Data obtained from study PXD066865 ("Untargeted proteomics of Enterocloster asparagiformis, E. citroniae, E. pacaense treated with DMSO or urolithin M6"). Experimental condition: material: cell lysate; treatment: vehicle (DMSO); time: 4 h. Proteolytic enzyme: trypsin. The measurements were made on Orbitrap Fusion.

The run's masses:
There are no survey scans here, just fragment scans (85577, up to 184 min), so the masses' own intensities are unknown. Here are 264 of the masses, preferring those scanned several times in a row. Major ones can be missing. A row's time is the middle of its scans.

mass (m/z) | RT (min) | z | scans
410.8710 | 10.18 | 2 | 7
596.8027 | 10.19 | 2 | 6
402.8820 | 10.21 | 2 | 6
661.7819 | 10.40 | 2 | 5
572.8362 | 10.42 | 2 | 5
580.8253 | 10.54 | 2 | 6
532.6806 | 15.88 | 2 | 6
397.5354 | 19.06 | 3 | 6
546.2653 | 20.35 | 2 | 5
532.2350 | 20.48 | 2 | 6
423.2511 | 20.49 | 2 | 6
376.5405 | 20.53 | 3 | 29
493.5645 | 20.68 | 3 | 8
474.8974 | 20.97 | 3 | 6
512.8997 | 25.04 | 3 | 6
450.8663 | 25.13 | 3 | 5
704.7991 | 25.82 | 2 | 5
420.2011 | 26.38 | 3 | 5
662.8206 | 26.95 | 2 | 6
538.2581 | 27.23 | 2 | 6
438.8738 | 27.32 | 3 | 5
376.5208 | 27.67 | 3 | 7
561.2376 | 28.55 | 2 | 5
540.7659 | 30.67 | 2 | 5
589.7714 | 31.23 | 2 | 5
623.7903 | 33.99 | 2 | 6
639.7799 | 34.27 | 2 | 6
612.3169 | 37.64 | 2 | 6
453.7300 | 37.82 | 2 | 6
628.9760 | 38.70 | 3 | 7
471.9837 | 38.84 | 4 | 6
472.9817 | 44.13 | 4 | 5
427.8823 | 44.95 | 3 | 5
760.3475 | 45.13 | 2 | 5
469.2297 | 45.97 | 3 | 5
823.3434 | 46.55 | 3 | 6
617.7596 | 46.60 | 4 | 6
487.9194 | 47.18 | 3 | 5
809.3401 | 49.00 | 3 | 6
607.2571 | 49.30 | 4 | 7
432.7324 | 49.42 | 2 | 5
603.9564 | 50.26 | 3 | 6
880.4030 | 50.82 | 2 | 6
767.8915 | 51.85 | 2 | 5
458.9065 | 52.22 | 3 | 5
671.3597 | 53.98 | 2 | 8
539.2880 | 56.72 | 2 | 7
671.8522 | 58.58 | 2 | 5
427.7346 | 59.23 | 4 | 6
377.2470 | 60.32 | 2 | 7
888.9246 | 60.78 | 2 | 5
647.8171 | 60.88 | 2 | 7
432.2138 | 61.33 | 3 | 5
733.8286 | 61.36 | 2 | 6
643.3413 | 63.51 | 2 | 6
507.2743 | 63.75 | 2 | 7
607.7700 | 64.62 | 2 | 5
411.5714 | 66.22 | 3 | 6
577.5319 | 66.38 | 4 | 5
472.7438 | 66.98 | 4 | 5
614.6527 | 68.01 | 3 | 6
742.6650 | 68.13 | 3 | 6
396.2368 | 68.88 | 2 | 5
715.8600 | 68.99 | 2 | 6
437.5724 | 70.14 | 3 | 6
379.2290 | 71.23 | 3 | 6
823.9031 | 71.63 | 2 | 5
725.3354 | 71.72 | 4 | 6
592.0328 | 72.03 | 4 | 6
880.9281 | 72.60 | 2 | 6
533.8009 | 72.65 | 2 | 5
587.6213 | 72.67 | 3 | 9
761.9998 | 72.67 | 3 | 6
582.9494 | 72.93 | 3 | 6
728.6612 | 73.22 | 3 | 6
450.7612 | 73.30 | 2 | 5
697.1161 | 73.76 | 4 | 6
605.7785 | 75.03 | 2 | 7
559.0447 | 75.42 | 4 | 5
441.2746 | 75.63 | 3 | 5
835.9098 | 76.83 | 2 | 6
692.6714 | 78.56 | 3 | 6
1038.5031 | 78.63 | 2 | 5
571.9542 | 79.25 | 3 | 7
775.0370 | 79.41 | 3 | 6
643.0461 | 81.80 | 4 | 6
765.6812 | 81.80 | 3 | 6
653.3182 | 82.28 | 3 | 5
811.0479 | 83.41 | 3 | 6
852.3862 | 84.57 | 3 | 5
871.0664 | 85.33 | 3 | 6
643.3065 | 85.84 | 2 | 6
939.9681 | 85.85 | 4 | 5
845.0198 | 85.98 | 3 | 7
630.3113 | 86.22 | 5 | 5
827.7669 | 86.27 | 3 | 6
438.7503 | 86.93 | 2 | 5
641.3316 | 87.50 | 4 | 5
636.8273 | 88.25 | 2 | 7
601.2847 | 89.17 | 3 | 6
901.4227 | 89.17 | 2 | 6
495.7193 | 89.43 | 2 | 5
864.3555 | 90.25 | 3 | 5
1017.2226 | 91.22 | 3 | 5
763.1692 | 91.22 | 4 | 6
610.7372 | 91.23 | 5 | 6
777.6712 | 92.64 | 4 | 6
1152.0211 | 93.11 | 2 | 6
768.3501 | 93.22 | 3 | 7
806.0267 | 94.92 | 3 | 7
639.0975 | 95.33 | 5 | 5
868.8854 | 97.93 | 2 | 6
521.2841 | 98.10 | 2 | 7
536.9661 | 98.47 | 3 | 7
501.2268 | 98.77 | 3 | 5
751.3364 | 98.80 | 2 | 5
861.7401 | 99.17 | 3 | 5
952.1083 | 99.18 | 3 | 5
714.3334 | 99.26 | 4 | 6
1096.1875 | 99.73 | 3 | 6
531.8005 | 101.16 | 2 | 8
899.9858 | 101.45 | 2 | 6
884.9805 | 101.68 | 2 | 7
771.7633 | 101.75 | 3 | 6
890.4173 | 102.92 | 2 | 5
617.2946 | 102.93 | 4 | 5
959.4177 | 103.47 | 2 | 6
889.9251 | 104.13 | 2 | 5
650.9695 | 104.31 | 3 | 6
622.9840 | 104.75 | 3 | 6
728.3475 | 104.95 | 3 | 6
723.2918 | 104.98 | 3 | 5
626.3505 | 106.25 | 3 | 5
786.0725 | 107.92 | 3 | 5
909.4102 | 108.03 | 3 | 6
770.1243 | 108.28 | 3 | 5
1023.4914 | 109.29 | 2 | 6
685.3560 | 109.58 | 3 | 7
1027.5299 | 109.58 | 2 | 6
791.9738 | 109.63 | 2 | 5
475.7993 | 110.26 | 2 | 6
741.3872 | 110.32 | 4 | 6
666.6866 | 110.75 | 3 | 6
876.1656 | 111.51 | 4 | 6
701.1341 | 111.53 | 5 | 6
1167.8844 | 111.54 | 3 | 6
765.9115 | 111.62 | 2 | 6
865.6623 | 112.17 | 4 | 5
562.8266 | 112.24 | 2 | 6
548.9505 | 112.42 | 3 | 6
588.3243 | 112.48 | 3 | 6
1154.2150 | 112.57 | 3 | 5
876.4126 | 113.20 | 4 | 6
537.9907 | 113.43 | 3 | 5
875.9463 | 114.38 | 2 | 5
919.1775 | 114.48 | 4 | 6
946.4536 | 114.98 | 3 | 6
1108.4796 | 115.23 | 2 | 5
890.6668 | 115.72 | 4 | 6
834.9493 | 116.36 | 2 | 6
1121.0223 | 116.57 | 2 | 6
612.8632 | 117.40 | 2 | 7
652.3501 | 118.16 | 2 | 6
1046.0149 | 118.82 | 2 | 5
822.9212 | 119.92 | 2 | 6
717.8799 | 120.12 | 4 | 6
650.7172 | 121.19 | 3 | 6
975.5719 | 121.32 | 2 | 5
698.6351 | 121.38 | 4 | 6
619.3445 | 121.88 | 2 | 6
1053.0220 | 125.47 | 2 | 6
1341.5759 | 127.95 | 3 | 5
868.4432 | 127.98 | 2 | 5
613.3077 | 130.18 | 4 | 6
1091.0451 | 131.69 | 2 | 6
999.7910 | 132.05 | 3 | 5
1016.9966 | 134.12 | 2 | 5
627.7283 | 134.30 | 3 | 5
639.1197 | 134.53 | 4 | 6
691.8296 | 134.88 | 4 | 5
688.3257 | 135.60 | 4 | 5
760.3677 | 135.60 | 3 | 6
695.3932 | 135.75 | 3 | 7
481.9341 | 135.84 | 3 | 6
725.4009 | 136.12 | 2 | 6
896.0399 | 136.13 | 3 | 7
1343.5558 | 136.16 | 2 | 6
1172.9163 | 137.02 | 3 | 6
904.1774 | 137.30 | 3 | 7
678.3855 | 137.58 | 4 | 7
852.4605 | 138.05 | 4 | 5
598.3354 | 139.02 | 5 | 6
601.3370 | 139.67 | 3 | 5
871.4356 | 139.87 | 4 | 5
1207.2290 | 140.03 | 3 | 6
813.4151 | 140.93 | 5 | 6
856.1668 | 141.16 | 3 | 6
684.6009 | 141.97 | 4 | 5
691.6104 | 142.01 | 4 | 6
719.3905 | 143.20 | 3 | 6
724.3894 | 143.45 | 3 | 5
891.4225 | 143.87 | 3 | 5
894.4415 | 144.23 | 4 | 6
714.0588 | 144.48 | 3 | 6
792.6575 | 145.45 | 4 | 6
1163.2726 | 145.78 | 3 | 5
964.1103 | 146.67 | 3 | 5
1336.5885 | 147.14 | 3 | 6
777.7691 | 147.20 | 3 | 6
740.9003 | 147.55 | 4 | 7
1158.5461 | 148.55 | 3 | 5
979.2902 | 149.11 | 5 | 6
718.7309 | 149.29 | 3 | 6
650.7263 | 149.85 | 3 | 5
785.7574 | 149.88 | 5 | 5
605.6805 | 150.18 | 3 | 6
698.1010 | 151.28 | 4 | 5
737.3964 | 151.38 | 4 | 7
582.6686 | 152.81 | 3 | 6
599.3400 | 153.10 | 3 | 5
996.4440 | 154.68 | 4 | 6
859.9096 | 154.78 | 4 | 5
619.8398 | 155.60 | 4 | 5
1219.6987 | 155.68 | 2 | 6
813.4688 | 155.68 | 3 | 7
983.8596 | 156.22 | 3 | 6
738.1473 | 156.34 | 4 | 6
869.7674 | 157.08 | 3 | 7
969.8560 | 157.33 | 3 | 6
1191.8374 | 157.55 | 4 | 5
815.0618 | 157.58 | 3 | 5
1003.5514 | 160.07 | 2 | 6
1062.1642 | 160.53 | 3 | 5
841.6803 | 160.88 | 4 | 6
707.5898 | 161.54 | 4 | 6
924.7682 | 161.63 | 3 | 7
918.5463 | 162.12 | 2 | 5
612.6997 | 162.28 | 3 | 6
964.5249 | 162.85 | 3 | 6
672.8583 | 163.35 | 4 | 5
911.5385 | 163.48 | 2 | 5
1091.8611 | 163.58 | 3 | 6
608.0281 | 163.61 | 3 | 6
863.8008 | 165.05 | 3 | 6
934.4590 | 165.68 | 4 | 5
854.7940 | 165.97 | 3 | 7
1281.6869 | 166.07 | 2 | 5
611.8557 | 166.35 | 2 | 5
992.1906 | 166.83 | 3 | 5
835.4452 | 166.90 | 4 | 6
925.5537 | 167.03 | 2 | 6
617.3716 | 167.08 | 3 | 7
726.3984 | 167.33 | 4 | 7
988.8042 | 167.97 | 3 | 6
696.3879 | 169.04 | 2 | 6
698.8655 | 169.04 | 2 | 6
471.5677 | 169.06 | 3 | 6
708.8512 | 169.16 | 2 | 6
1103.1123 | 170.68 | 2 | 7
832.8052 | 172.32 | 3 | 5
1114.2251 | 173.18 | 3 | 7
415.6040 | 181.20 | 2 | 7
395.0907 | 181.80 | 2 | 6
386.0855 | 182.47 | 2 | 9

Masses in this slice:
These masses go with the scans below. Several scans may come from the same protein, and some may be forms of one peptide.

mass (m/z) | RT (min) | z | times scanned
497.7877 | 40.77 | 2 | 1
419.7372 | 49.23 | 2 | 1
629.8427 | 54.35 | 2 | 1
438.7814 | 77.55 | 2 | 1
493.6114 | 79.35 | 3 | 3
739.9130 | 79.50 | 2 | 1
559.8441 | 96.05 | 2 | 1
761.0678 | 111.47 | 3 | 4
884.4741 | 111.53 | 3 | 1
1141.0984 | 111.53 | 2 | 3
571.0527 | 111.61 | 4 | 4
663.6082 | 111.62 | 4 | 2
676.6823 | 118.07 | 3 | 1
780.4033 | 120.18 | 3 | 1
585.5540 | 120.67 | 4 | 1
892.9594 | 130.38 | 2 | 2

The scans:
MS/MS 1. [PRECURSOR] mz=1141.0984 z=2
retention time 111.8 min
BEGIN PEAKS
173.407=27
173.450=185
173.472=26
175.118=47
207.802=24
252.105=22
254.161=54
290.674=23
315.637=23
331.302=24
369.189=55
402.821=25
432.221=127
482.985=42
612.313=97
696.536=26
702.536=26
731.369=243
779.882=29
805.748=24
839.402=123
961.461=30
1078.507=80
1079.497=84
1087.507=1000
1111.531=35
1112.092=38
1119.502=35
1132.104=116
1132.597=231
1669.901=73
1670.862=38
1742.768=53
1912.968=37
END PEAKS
Call: RPDKDAQLVAESIAQQLENR (prob. 60%); else other (prob. 40%)
Source protein: Small ribosomal subunit protein uS3 (rpsC, C0CVI0, [Clostridium] asparagiforme), if the peptide is right
Fragment annotation:
175.118 → y1+
254.161 → b2+
369.189 → b3+
612.313 → b5+
1132.104 → parent-H2O++
1132.597 → parent-NH3++
1669.901 → y15+

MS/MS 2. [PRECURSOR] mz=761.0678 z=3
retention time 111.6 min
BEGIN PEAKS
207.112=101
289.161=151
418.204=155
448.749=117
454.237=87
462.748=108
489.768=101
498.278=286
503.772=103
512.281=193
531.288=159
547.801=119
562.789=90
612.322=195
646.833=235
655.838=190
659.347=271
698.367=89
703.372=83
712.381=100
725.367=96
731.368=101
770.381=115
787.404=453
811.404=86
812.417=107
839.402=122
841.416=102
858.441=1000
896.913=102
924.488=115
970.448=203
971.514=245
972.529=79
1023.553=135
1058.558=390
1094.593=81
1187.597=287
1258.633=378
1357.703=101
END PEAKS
Call: RPDKDAQLVAESIAQQLENR (prob. 99%)
Source protein: Small ribosomal subunit protein uS3 (rpsC, C0CVI0, [Clostridium] asparagiforme)
Fragment annotation:
289.161 → y2+
418.204 → y3+
454.237 → b8-NH3++
462.748 → b8++
503.772 → b9-NH3++
512.281 → b9++
531.288 → y4+
547.801 → b10++
646.833 → b12-H2O++
655.838 → b12++
659.347 → y5+
703.372 → b13-H2O++
712.381 → b13++
770.381 → y6-NH3+
787.404 → y6+
811.404 → b7+
841.416 → y7-NH3+
858.441 → y7+
924.488 → b8+
1023.553 → b9+
1058.558 → y9+
1094.593 → b10+
1187.597 → y10+
1258.633 → y11+
1357.703 → y12+

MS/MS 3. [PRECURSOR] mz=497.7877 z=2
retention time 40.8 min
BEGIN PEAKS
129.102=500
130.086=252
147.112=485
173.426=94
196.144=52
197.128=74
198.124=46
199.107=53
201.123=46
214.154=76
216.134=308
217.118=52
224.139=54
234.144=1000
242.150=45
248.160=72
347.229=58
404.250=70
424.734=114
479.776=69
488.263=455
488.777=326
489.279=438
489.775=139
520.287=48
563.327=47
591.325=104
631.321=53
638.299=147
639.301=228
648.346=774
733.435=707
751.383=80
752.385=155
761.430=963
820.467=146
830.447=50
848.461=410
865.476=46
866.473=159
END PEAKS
Call: RLYSAGISK (prob. 99%)
Source protein: Small ribosomal subunit protein uS3 (rpsC, C0CVI0, [Clostridium] asparagiforme)
Fragment annotation:
129.102 → y1-H2O+
130.086 → y1-NH3+
147.112 → y1+
201.123 → IS internal
216.134 → y2-H2O+
217.118 → y2-NH3+
234.144 → y2+
242.150 → AGI internal
347.229 → y3+
404.250 → y4+
424.734 → b8++
488.777 → parent-H2O++
489.279 → parent-NH3++
520.287 → b4+
563.327 → a5+
591.325 → b5+
631.321 → b6-NH3+
648.346 → b6+
733.435 → a7+
761.430 → b7+
820.467 → a8+
830.447 → b8-H2O+
848.461 → b8+

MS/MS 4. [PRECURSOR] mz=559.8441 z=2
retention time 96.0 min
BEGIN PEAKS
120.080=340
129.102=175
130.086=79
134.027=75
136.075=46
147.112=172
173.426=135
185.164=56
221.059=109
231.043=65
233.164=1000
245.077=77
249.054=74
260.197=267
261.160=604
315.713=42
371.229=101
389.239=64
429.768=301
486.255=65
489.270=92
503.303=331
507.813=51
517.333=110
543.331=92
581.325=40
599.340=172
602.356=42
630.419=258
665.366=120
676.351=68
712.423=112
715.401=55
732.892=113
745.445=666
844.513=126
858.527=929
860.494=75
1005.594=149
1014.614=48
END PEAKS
Call: LFIDIKEIK (prob. 99%)
Source protein: Small ribosomal subunit protein uS3 (rpsC, C0CVI0, [Clostridium] asparagiforme)
Fragment annotation:
120.080 → imm. F
129.102 → y1-H2O+
130.086 → y1-NH3+
147.112 → y1+
233.164 → a2+
260.197 → y2+
261.160 → b2+
315.713 → y5++
371.229 → y3-H2O+
389.239 → y3+
429.768 → y7++
486.255 → DIKE internal
489.270 → b4+
503.303 → y8++
517.333 → y4+
602.356 → b5+
630.419 → y5+
745.445 → y6+
858.527 → y7+
1005.594 → y8+

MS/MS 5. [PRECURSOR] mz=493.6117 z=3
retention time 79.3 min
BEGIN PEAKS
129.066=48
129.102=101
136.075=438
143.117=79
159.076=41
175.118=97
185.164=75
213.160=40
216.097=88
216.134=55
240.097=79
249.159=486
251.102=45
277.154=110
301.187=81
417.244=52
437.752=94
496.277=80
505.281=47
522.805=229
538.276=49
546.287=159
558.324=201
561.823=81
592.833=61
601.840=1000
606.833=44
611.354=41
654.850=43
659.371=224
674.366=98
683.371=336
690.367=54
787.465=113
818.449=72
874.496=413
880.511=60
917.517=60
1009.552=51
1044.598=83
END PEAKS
Call: LYSAGISKIEIER (prob. 99%)
Source protein: Small ribosomal subunit protein uS3 (rpsC, C0CVI0, [Clostridium] asparagiforme)
Fragment annotation:
129.066 → AG internal
136.075 → imm. Y
159.076 → SA internal
175.118 → y1+
216.097 → SAG internal
216.134 → SK internal
249.159 → a2+
251.102 → YS internal
277.154 → b2+
417.244 → y3+
437.752 → y7++
522.805 → y9++
546.287 → y4+
558.324 → y10++
592.833 → y11-H2O++
601.840 → y11++
659.371 → y5+
674.366 → y12-H2O++
683.371 → y12++
787.465 → y6+
874.496 → y7+
1044.598 → y9+

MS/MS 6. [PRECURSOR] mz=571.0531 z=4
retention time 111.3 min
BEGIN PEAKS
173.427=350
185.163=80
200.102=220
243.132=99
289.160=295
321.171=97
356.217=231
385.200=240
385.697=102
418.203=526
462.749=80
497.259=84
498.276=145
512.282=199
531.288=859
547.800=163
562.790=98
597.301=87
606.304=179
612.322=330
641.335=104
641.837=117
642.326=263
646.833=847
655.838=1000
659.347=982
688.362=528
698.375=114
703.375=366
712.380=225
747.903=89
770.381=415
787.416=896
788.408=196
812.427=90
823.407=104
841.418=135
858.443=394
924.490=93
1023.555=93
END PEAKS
The same neutral mass as scan 2, at another charge and at about the same time. Shared peaks include scan 2's b10++, b12++, b13++, y2+, y3+, y4+, y5+ and y7+.
Call: RPDKDAQLVAESIAQQLENR (prob. 99%)
Source protein: Small ribosomal subunit protein uS3 (rpsC, C0CVI0, [Clostridium] asparagiforme)
Fragment annotation:
200.102 → AQ internal
243.132 → LE internal
289.160 → y2+
321.171 → y5-H2O++
385.200 → y6-H2O++
385.697 → y6-NH3++
418.203 → y3+
462.749 → b8++
512.282 → b9++
531.288 → y4+
547.800 → b10++
641.335 → y5-H2O+
642.326 → y5-NH3+
646.833 → b12-H2O++
655.838 → b12++
659.347 → y5+
703.375 → b13-H2O++
712.380 → b13++
747.903 → b14++
770.381 → y6-NH3+
841.418 → y7-NH3+
858.443 → y7+
924.490 → b8+
1023.555 → b9+

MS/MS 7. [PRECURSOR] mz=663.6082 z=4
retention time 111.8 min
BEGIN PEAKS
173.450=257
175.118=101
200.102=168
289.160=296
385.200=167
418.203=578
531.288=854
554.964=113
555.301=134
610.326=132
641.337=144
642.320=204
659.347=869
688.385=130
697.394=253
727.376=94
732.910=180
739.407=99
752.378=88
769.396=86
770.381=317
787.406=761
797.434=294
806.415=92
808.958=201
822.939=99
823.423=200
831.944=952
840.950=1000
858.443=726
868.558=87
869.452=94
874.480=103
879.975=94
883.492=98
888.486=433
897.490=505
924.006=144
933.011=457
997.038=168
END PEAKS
Compared with scan 6, the neutral mass is about 370.22 Da heavier. Shared peaks include scan 6's y2+, y3+, y4+, y5+ and y7+. Moved by the same mass, divided by the ion's charge: that scan's b9++ to 697.394 (b12++ here), b10++ to 732.910 (b13++ here), b12++ to 840.950 (b15++ here), b13++ to 897.490 (b16++ here), b14++ to 933.011 (b17++ here).
Call: EIKRPDKDAQLVAESIAQQLENR (prob. 99%)
Source protein: Small ribosomal subunit protein uS3 (rpsC, C0CVI0, [Clostridium] asparagiforme)
Fragment annotation:
175.118 → y1+
200.102 → AQ internal
289.160 → y2+
385.200 → y6-H2O++
418.203 → y3+
531.288 → y4+
641.337 → y5-H2O+
642.320 → y5-NH3+
659.347 → y5+
688.385 → b12-H2O++
697.394 → b12++
732.910 → b13++
739.407 → b6+
769.396 → y6-H2O+
770.381 → y6-NH3+
787.406 → y6+
797.434 → b14++
831.944 → b15-H2O++
840.950 → b15++
858.443 → y7+
888.486 → b16-H2O++
897.490 → b16++
924.006 → b17-H2O++
933.011 → b17++
997.038 → b18++

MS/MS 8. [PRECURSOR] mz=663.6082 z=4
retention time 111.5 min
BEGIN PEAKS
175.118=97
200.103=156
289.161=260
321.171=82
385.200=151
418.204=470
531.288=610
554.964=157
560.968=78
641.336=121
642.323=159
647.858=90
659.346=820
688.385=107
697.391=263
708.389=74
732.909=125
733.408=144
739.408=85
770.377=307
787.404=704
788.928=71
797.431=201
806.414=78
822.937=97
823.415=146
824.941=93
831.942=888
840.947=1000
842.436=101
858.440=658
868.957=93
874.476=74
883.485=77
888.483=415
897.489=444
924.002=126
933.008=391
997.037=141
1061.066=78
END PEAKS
The same precursor as scan 7 and at about the same time. Recurring here: that scan's b18++, y1+, y2+, y3+, y4+, y5+, y6+ and y7+.
Call: EIKRPDKDAQLVAESIAQQLENR (prob. 99%)
Source protein: Small ribosomal subunit protein uS3 (rpsC, C0CVI0, [Clostridium] asparagiforme)
Fragment annotation:
175.118 → y1+
200.103 → AQ internal
289.161 → y2+
321.171 → y5-H2O++
385.200 → y6-H2O++
418.204 → y3+
531.288 → y4+
560.968 → b15+++
641.336 → y5-H2O+
642.323 → y5-NH3+
647.858 → b11++
659.346 → y5+
688.385 → b12-H2O++
697.391 → b12++
732.909 → b13++
733.408 → b13++ M+1
739.408 → b6+
770.377 → y6-NH3+
787.404 → y6+
797.431 → b14++
831.942 → b15-H2O++
840.947 → b15++
858.440 → y7+
888.483 → b16-H2O++
897.489 → b16++
924.002 → b17-H2O++
933.008 → b17++
997.037 → b18++
1061.066 → b19++

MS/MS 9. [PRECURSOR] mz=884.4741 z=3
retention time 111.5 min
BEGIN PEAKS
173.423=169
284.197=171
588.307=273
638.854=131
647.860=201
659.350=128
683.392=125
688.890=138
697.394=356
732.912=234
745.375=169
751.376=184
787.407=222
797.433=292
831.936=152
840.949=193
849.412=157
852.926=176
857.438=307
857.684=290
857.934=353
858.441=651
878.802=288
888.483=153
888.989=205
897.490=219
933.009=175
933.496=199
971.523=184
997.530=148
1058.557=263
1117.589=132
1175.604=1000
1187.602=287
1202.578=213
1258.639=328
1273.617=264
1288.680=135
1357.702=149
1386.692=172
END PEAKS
Same neutral mass as scan 7, at another charge and at about the same time. The peaks in common include that scan's b13++, b14++, b15++, b16++, b17++, y5+, y6+ and y7+.
Call: EIKRPDKDAQLVAESIAQQLENR (prob. 90%)
Source protein: Small ribosomal subunit protein uS3 (rpsC, C0CVI0, [Clostridium] asparagiforme)
Fragment annotation:
284.197 → LVA internal
638.854 → b11-H2O++
647.860 → b11++
659.350 → y5+
697.394 → b12++
732.912 → b13++
787.407 → y6+
797.433 → b14++
840.949 → b15++
858.441 → y7+
878.802 → parent-NH3+++
888.483 → b16-H2O++
888.989 → b16-H2O++ M+1
897.490 → b16++
933.009 → b17++
971.523 → y8+
1058.557 → y9+
1187.602 → y10+
1258.639 → y11+
1357.702 → y12+

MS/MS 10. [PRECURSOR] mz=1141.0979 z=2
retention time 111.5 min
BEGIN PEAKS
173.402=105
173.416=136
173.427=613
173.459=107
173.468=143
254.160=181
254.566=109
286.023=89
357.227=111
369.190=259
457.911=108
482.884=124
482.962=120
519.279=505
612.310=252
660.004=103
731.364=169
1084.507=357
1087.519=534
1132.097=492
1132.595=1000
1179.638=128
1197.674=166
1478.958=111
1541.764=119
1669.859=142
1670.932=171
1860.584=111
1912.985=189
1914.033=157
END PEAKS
Call: RPDKDAQLVAESIAQQLENR (prob. 60%); else other (prob. 40%)
Source protein: Small ribosomal subunit protein uS3 (rpsC, C0CVI0, [Clostridium] asparagiforme), if the peptide is right
Fragment annotation:
254.160 → b2+
369.190 → b3+
612.310 → b5+
1132.097 → parent-H2O++
1132.595 → parent-NH3++
1669.859 → y15+
1912.985 → y17+

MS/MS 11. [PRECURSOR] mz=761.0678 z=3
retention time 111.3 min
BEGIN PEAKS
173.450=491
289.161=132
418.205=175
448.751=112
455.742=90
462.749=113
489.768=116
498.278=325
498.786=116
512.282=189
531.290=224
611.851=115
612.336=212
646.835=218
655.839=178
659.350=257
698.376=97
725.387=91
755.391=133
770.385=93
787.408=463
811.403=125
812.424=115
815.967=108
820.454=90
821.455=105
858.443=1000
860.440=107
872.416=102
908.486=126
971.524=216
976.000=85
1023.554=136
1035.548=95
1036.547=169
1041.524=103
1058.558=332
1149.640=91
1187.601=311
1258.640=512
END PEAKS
Same precursor as scan 2 and at about the same time. Shared peaks include scan 2's y3+, y4+, y5+, y6+, y7+, y9+, y10+ and y11+.
Call: RPDKDAQLVAESIAQQLENR (prob. 99%)
Source protein: Small ribosomal subunit protein uS3 (rpsC, C0CVI0, [Clostridium] asparagiforme)
Fragment annotation:
289.161 → y2+
418.205 → y3+
462.749 → b8++
512.282 → b9++
531.290 → y4+
646.835 → b12-H2O++
655.839 → b12++
659.350 → y5+
755.391 → parent-NH3+++
770.385 → y6-NH3+
787.408 → y6+
811.403 → b7+
858.443 → y7+
971.524 → y8+
1023.554 → b9+
1041.524 → y9-NH3+
1058.558 → y9+
1187.601 → y10+
1258.640 → y11+

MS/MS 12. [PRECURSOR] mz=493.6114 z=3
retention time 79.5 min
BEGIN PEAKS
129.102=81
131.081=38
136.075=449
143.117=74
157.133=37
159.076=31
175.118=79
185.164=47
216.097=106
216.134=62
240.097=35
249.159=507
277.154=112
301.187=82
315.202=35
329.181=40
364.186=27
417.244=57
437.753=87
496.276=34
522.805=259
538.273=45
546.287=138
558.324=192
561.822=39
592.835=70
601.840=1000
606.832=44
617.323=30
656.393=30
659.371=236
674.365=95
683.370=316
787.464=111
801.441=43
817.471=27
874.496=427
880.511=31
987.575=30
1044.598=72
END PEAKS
The same precursor as scan 5 and at about the same time. Shared peaks include that scan's y6+, y7+, y7++, y9+, y9++, y10++, y11++ and y12++.
Call: LYSAGISKIEIER (prob. 99%)
Source protein: Small ribosomal subunit protein uS3 (rpsC, C0CVI0, [Clostridium] asparagiforme)
Fragment annotation:
131.081 → SA-CO internal
136.075 → imm. Y
159.076 → SA internal
175.118 → y1+
216.097 → SAG internal
216.134 → SK internal
249.159 → a2+
277.154 → b2+
329.181 → SAGI internal
364.186 → b3+
417.244 → y3+
437.753 → y7++
522.805 → y9++
546.287 → y4+
558.324 → y10++
592.835 → y11-H2O++
601.840 → y11++
659.371 → y5+
674.365 → y12-H2O++
683.370 → y12++
787.464 → y6+
874.496 → y7+
987.575 → y8+
1044.598 → y9+

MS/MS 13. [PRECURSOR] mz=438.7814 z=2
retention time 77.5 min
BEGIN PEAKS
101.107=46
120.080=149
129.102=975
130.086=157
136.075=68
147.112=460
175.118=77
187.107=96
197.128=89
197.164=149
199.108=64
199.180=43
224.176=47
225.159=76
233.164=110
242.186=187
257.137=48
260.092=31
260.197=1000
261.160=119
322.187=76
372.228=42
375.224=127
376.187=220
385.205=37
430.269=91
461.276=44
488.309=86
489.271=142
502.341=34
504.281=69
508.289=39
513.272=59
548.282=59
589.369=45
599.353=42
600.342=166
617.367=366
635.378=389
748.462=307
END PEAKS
Call: KLFIDIK (prob. 99%)
Source protein: Small ribosomal subunit protein uS3 (rpsC, C0CVI0, [Clostridium] asparagiforme)
Fragment annotation:
101.107 → a1+
120.080 → imm. F
129.102 → y1-H2O+
130.086 → y1-NH3+
147.112 → y1+
224.176 → b2-H2O+
225.159 → b2-NH3+
233.164 → LF-CO internal
242.186 → b2+
260.197 → y2+
261.160 → LF internal
372.228 → b3-NH3+
375.224 → y3+
376.187 → FID internal
430.269 → parent-NH3++
488.309 → y4+
489.271 → LFID internal
502.341 → b4+
589.369 → a5+
599.353 → b5-H2O+
600.342 → b5-NH3+
617.367 → b5+
635.378 → y5+
748.462 → y6+

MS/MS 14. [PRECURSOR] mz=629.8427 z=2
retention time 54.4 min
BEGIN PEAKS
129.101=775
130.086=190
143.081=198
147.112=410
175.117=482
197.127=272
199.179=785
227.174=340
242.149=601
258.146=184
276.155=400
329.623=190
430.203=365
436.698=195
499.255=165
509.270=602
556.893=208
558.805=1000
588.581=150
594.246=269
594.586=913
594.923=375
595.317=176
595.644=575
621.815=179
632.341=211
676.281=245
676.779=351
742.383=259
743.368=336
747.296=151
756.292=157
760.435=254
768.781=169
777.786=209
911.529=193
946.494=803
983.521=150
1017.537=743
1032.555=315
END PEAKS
Call: AAVAGEKWAVEK (prob. 99%)
Source protein: Helix-turn-helix conjugative transposon-like domain-containing protein (ABID13_005510, A0ABV2G6H9, Enterocloster citroniae)
Fragment annotation:
129.101 → y1-H2O+
130.086 → y1-NH3+
143.081 → b2+
147.112 → y1+
242.149 → b3+
258.146 → y2-H2O+
276.155 → y2+
499.255 → b6+
509.270 → y9++
558.805 → y10++
632.341 → y5+
760.435 → y6+
946.494 → y8+
983.521 → b10+
1017.537 → y9+

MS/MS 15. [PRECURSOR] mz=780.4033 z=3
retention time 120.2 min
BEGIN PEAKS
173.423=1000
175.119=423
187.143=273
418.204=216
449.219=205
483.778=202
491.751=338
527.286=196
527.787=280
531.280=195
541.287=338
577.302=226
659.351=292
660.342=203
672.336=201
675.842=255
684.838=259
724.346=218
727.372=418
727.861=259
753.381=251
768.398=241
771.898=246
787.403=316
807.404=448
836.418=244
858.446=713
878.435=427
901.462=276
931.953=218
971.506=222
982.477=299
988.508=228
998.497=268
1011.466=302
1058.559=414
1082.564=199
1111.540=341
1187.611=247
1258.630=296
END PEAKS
Relative to scan 6, this peptide measures about 58.00 Da heavier. The peaks in common include scan 6's y3+, y4+, y5+ and y7+. Shifted by that mass, divided by the ion's charge: scan 6's b8+ to 982.477, b8++ to 491.751, b9++ to 541.287, b12++ to 684.838.
Call: RPDK(cm)DAQLVAESIAQQLENR (prob. 65%); else other (prob. 35%)
Source protein: Small ribosomal subunit protein uS3 (rpsC, C0CVI0, [Clostridium] asparagiforme), if the peptide is right
Fragment annotation:
175.119 → y1+
418.204 → y3+
491.751 → b8++
531.280 → y4+
541.287 → b9++
659.351 → y5+
675.842 → b12-H2O++
684.838 → b12++
727.372 → y13-NH3++
768.398 → b14-NH3++
787.403 → y6+
858.446 → y7+
982.477 → b8+
1058.559 → y9+
1187.611 → y10+
1258.630 → y11+

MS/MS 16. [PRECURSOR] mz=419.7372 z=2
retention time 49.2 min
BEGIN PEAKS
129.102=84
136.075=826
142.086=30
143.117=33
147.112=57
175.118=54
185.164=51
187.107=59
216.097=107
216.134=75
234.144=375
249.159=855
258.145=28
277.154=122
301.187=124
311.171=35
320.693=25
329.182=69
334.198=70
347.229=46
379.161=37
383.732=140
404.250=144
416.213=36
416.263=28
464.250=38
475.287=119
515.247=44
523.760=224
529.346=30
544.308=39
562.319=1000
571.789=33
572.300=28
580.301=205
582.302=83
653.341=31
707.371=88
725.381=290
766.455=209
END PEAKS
Compared with scan 3, the neutral mass is about 156.10 Da lighter. Shared peaks include that scan's y1+, y2+, y3+ and y4+.
Call: LYSAGISK (prob. 99%)
Source protein: Small ribosomal subunit protein uS3 (rpsC, C0CVI0, [Clostridium] asparagiforme)
Fragment annotation:
129.102 → y1-H2O+
136.075 → imm. Y
147.112 → y1+
216.097 → SAG internal
216.134 → y2-H2O+
234.144 → y2+
249.159 → a2+
258.145 → GIS internal
277.154 → b2+
329.182 → SAGI internal
347.229 → y3+
379.161 → YSAG internal
404.250 → y4+
475.287 → y5+
544.308 → y6-H2O+
562.319 → y6+
707.371 → y7-H2O+
725.381 → y7+

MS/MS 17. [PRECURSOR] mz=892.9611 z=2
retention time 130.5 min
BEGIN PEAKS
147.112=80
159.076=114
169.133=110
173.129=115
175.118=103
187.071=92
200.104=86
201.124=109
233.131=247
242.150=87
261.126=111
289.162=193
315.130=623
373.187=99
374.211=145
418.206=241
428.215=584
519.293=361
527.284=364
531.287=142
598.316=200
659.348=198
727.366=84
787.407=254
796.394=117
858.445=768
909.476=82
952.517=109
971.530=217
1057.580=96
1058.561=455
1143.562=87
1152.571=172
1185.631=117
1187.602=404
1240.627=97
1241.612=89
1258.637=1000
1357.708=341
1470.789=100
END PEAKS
Compared with scan 2, the neutral mass is about 496.27 Da lighter. The peaks in common include that scan's y4+, y5+, y6+, y7+, y9+, y10+, y11+ and y12+. Moved by the same mass: that scan's b7+ to 315.130 (b3+ here), b8+ to 428.215 (b4+ here), b9+ to 527.284 (b5+ here), b10+ to 598.316 (b6+ here).
Call: DAQLVAESIAQQLENR (prob. 99%)
Source protein: Small ribosomal subunit protein uS3 (rpsC, C0CVI0, [Clostridium] asparagiforme)
Fragment annotation:
159.076 → a2+
173.129 → SI-CO internal
175.118 → y1+
187.071 → b2+
200.104 → AQ internal
201.124 → SI internal
242.150 → QL internal
289.162 → y2+
315.130 → b3+
418.206 → y3+
428.215 → b4+
527.284 → b5+
531.287 → y4+
598.316 → b6+
659.348 → y5+
727.366 → b7+
787.407 → y6+
796.394 → b8-H2O+
858.445 → y7+
909.476 → b9-H2O+
971.530 → y8+
1058.561 → y9+
1187.602 → y10+
1240.627 → y11-H2O+
1241.612 → y11-NH3+
1258.637 → y11+
1357.708 → y12+
1470.789 → y13+

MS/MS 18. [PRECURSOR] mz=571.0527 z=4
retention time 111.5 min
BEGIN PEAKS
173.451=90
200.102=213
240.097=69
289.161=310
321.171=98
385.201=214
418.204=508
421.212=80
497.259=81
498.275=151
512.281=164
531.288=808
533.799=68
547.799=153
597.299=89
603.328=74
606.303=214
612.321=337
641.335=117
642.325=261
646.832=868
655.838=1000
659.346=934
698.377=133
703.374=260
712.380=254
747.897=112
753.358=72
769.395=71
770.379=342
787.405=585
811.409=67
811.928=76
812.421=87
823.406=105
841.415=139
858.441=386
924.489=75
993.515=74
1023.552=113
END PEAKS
Same neutral mass as scan 2, at another charge and at about the same time. Shared peaks include scan 2's b12++, b13++, y2+, y3+, y4+, y5+, y6+ and y7+.
Call: RPDKDAQLVAESIAQQLENR (prob. 99%)
Source protein: Small ribosomal subunit protein uS3 (rpsC, C0CVI0, [Clostridium] asparagiforme)
Fragment annotation:
200.102 → AQ internal
289.161 → y2+
321.171 → y5-H2O++
385.201 → y6-H2O++
418.204 → y3+
421.212 → y7-NH3++
512.281 → b9++
531.288 → y4+
547.799 → b10++
641.335 → y5-H2O+
642.325 → y5-NH3+
646.832 → b12-H2O++
655.838 → b12++
659.346 → y5+
703.374 → b13-H2O++
712.380 → b13++
747.897 → b14++
769.395 → y6-H2O+
770.379 → y6-NH3+
787.405 → y6+
811.409 → b7+
811.928 → b15++
841.415 → y7-NH3+
858.441 → y7+
924.489 → b8+
1023.552 → b9+

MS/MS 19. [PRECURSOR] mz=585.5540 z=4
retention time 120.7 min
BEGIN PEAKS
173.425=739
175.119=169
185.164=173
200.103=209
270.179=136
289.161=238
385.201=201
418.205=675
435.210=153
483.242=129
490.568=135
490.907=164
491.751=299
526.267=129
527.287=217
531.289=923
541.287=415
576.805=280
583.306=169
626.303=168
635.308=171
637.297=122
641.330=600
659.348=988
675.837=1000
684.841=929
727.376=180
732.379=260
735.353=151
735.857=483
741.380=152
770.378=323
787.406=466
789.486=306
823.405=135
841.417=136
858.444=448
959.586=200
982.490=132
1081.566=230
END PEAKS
Against scan 6, this peptide measures about 58.00 Da heavier. Shared peaks include that scan's y2+, y3+, y4+, y5+ and y7+. Shifted by that mass, divided by the ion's charge: scan 6's b8+ to 982.490, b8++ to 491.751, b9+ to 1081.566, b9++ to 541.287, b10++ to 576.805.
Call: RPDK(cm)DAQLVAESIAQQLENR (prob. 65%); else other (prob. 35%)
Source protein: Small ribosomal subunit protein uS3 (rpsC, C0CVI0, [Clostridium] asparagiforme), if the peptide is right
Fragment annotation:
175.119 → y1+
200.103 → AQ internal
289.161 → y2+
385.201 → y6-H2O++
418.205 → y3+
435.210 → b7++
483.242 → b8-NH3++
491.751 → b8++
531.289 → y4+
541.287 → b9++
576.805 → b10++
641.330 → b11++
659.348 → y5+
675.837 → b12-H2O++
684.841 → b12++
732.379 → b13-H2O++
741.380 → b13++
770.378 → y6-NH3+
787.406 → y6+
841.417 → y7-NH3+
858.444 → y7+
982.490 → b8+
1081.566 → b9+

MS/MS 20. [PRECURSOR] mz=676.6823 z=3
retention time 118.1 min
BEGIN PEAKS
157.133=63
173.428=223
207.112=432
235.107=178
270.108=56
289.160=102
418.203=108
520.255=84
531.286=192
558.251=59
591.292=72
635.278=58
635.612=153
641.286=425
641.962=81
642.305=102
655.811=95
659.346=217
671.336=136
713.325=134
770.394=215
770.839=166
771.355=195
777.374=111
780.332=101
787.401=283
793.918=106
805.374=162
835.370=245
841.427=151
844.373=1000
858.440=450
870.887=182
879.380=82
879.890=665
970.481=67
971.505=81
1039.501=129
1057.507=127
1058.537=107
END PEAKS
Relative to scan 17, the neutral mass is about 243.12 Da heavier. The peaks in common include that scan's y2+, y3+, y4+, y5+, y6+ and y7+. Moved by the same mass: that scan's b3+ to 558.251 (b5+ here), b4+ to 671.336 (b6+ here), b5+ to 770.394 (b7+ here), b6+ to 841.427 (b8+ here), b7+ to 970.481 (b9+ here).
Call: DKDAQLVAESIAQQLENR (prob. 99%)
Source protein: Small ribosomal subunit protein uS3 (rpsC, C0CVI0, [Clostridium] asparagiforme)
Fragment annotation:
289.160 → y2+
418.203 → y3+
520.255 → b10-H2O++
531.286 → y4+
558.251 → b5+
659.346 → y5+
671.336 → b6+
770.394 → b7+
787.401 → y6+
841.427 → b8+
858.440 → y7+
970.481 → b9+
1039.501 → b10-H2O+
1057.507 → b10+

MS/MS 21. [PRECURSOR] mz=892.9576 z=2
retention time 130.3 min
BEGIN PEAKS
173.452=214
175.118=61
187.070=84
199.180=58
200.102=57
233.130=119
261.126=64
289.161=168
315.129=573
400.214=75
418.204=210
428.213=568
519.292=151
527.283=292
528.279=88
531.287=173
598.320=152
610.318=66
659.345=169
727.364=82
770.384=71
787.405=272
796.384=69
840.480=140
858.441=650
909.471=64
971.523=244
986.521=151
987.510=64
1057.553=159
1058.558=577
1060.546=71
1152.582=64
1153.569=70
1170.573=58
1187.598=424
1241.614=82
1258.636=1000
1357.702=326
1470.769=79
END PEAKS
The same precursor as scan 17 and at about the same time. The peaks in common include scan 17's y5+, y6+, y7+, y8+, y9+, y10+, y11+ and y12+.
Call: DAQLVAESIAQQLENR (prob. 99%)
Source protein: Small ribosomal subunit protein uS3 (rpsC, C0CVI0, [Clostridium] asparagiforme)
Fragment annotation:
175.118 → y1+
187.070 → b2+
200.102 → AQ internal
289.161 → y2+
315.129 → b3+
418.204 → y3+
428.213 → b4+
527.283 → b5+
531.287 → y4+
598.320 → b6+
659.345 → y5+
727.364 → b7+
770.384 → y6-NH3+
787.405 → y6+
796.384 → b8-H2O+
858.441 → y7+
909.471 → b9-H2O+
971.523 → y8+
1058.558 → y9+
1170.573 → y10-NH3+
1187.598 → y10+
1241.614 → y11-NH3+
1258.636 → y11+
1357.702 → y12+

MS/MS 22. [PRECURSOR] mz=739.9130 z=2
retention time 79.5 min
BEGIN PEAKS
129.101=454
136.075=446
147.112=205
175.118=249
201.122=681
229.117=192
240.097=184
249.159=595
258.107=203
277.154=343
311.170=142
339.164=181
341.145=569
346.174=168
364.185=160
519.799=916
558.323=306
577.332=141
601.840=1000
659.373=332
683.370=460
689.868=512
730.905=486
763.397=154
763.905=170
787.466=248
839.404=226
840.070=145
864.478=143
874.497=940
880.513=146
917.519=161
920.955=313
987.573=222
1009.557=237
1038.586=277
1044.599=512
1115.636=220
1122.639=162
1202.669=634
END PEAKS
The same neutral mass as scan 12, in a different charge state and at about the same time. The peaks in common include scan 12's y5+, y6+, y7+, y8+, y9+, y10++, y11++ and y12++.
Call: LYSAGISKIEIER (prob. 99%)
Source protein: Small ribosomal subunit protein uS3 (rpsC, C0CVI0, [Clostridium] asparagiforme)
Fragment annotation:
136.075 → imm. Y
175.118 → y1+
201.122 → IS internal
249.159 → a2+
277.154 → b2+
346.174 → b3-H2O+
364.185 → b3+
558.323 → y10++
601.840 → y11++
659.373 → y5+
683.370 → y12++
730.905 → parent-H2O++
787.466 → y6+
874.497 → y7+
987.573 → y8+
1044.599 → y9+
1115.636 → y10+
1202.669 → y11+

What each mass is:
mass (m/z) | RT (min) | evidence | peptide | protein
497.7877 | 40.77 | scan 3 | RLYSAGISK | rpsC
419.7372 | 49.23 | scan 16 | LYSAGISK | rpsC
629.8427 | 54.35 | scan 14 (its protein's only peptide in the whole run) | AAVAGEKWAVEK | Helix-turn-helix conjugative transposon-like domain-containing protein (A0ABV2G6H9) (rests on one peptide)
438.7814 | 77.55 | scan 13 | KLFIDIK | rpsC
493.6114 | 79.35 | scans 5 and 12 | LYSAGISKIEIER | rpsC
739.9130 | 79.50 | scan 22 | LYSAGISKIEIER | rpsC
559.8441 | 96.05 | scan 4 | LFIDIKEIK | rpsC
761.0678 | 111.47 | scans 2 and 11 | RPDKDAQLVAESIAQQLENR | rpsC
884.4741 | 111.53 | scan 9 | EIKRPDKDAQLVAESIAQQLENR | rpsC
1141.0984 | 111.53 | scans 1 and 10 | RPDKDAQLVAESIAQQLENR (uncertain) | rpsC, if the peptide is right
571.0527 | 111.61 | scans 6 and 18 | RPDKDAQLVAESIAQQLENR | rpsC
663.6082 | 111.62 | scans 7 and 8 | EIKRPDKDAQLVAESIAQQLENR | rpsC
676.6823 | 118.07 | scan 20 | DKDAQLVAESIAQQLENR | rpsC
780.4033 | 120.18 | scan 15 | RPDK(cm)DAQLVAESIAQQLENR (uncertain) | rpsC, if the peptide is right
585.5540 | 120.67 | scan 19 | RPDK(cm)DAQLVAESIAQQLENR (uncertain) | rpsC, if the peptide is right
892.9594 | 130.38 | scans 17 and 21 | DAQLVAESIAQQLENR | rpsC

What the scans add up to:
- Scans 2, 3, 4, 5, 6, 7, 8, 9, 11, 12, 13, 16, 17, 18, 20, 21 and 22: 9 peptides of Small ribosomal subunit protein uS3 (rpsC, C0CVI0, [Clostridium] asparagiforme). These scans cover residues 45-58 and 97-126 of its 218 residues. Scans 1, 10, 15 and 19 may belong here too.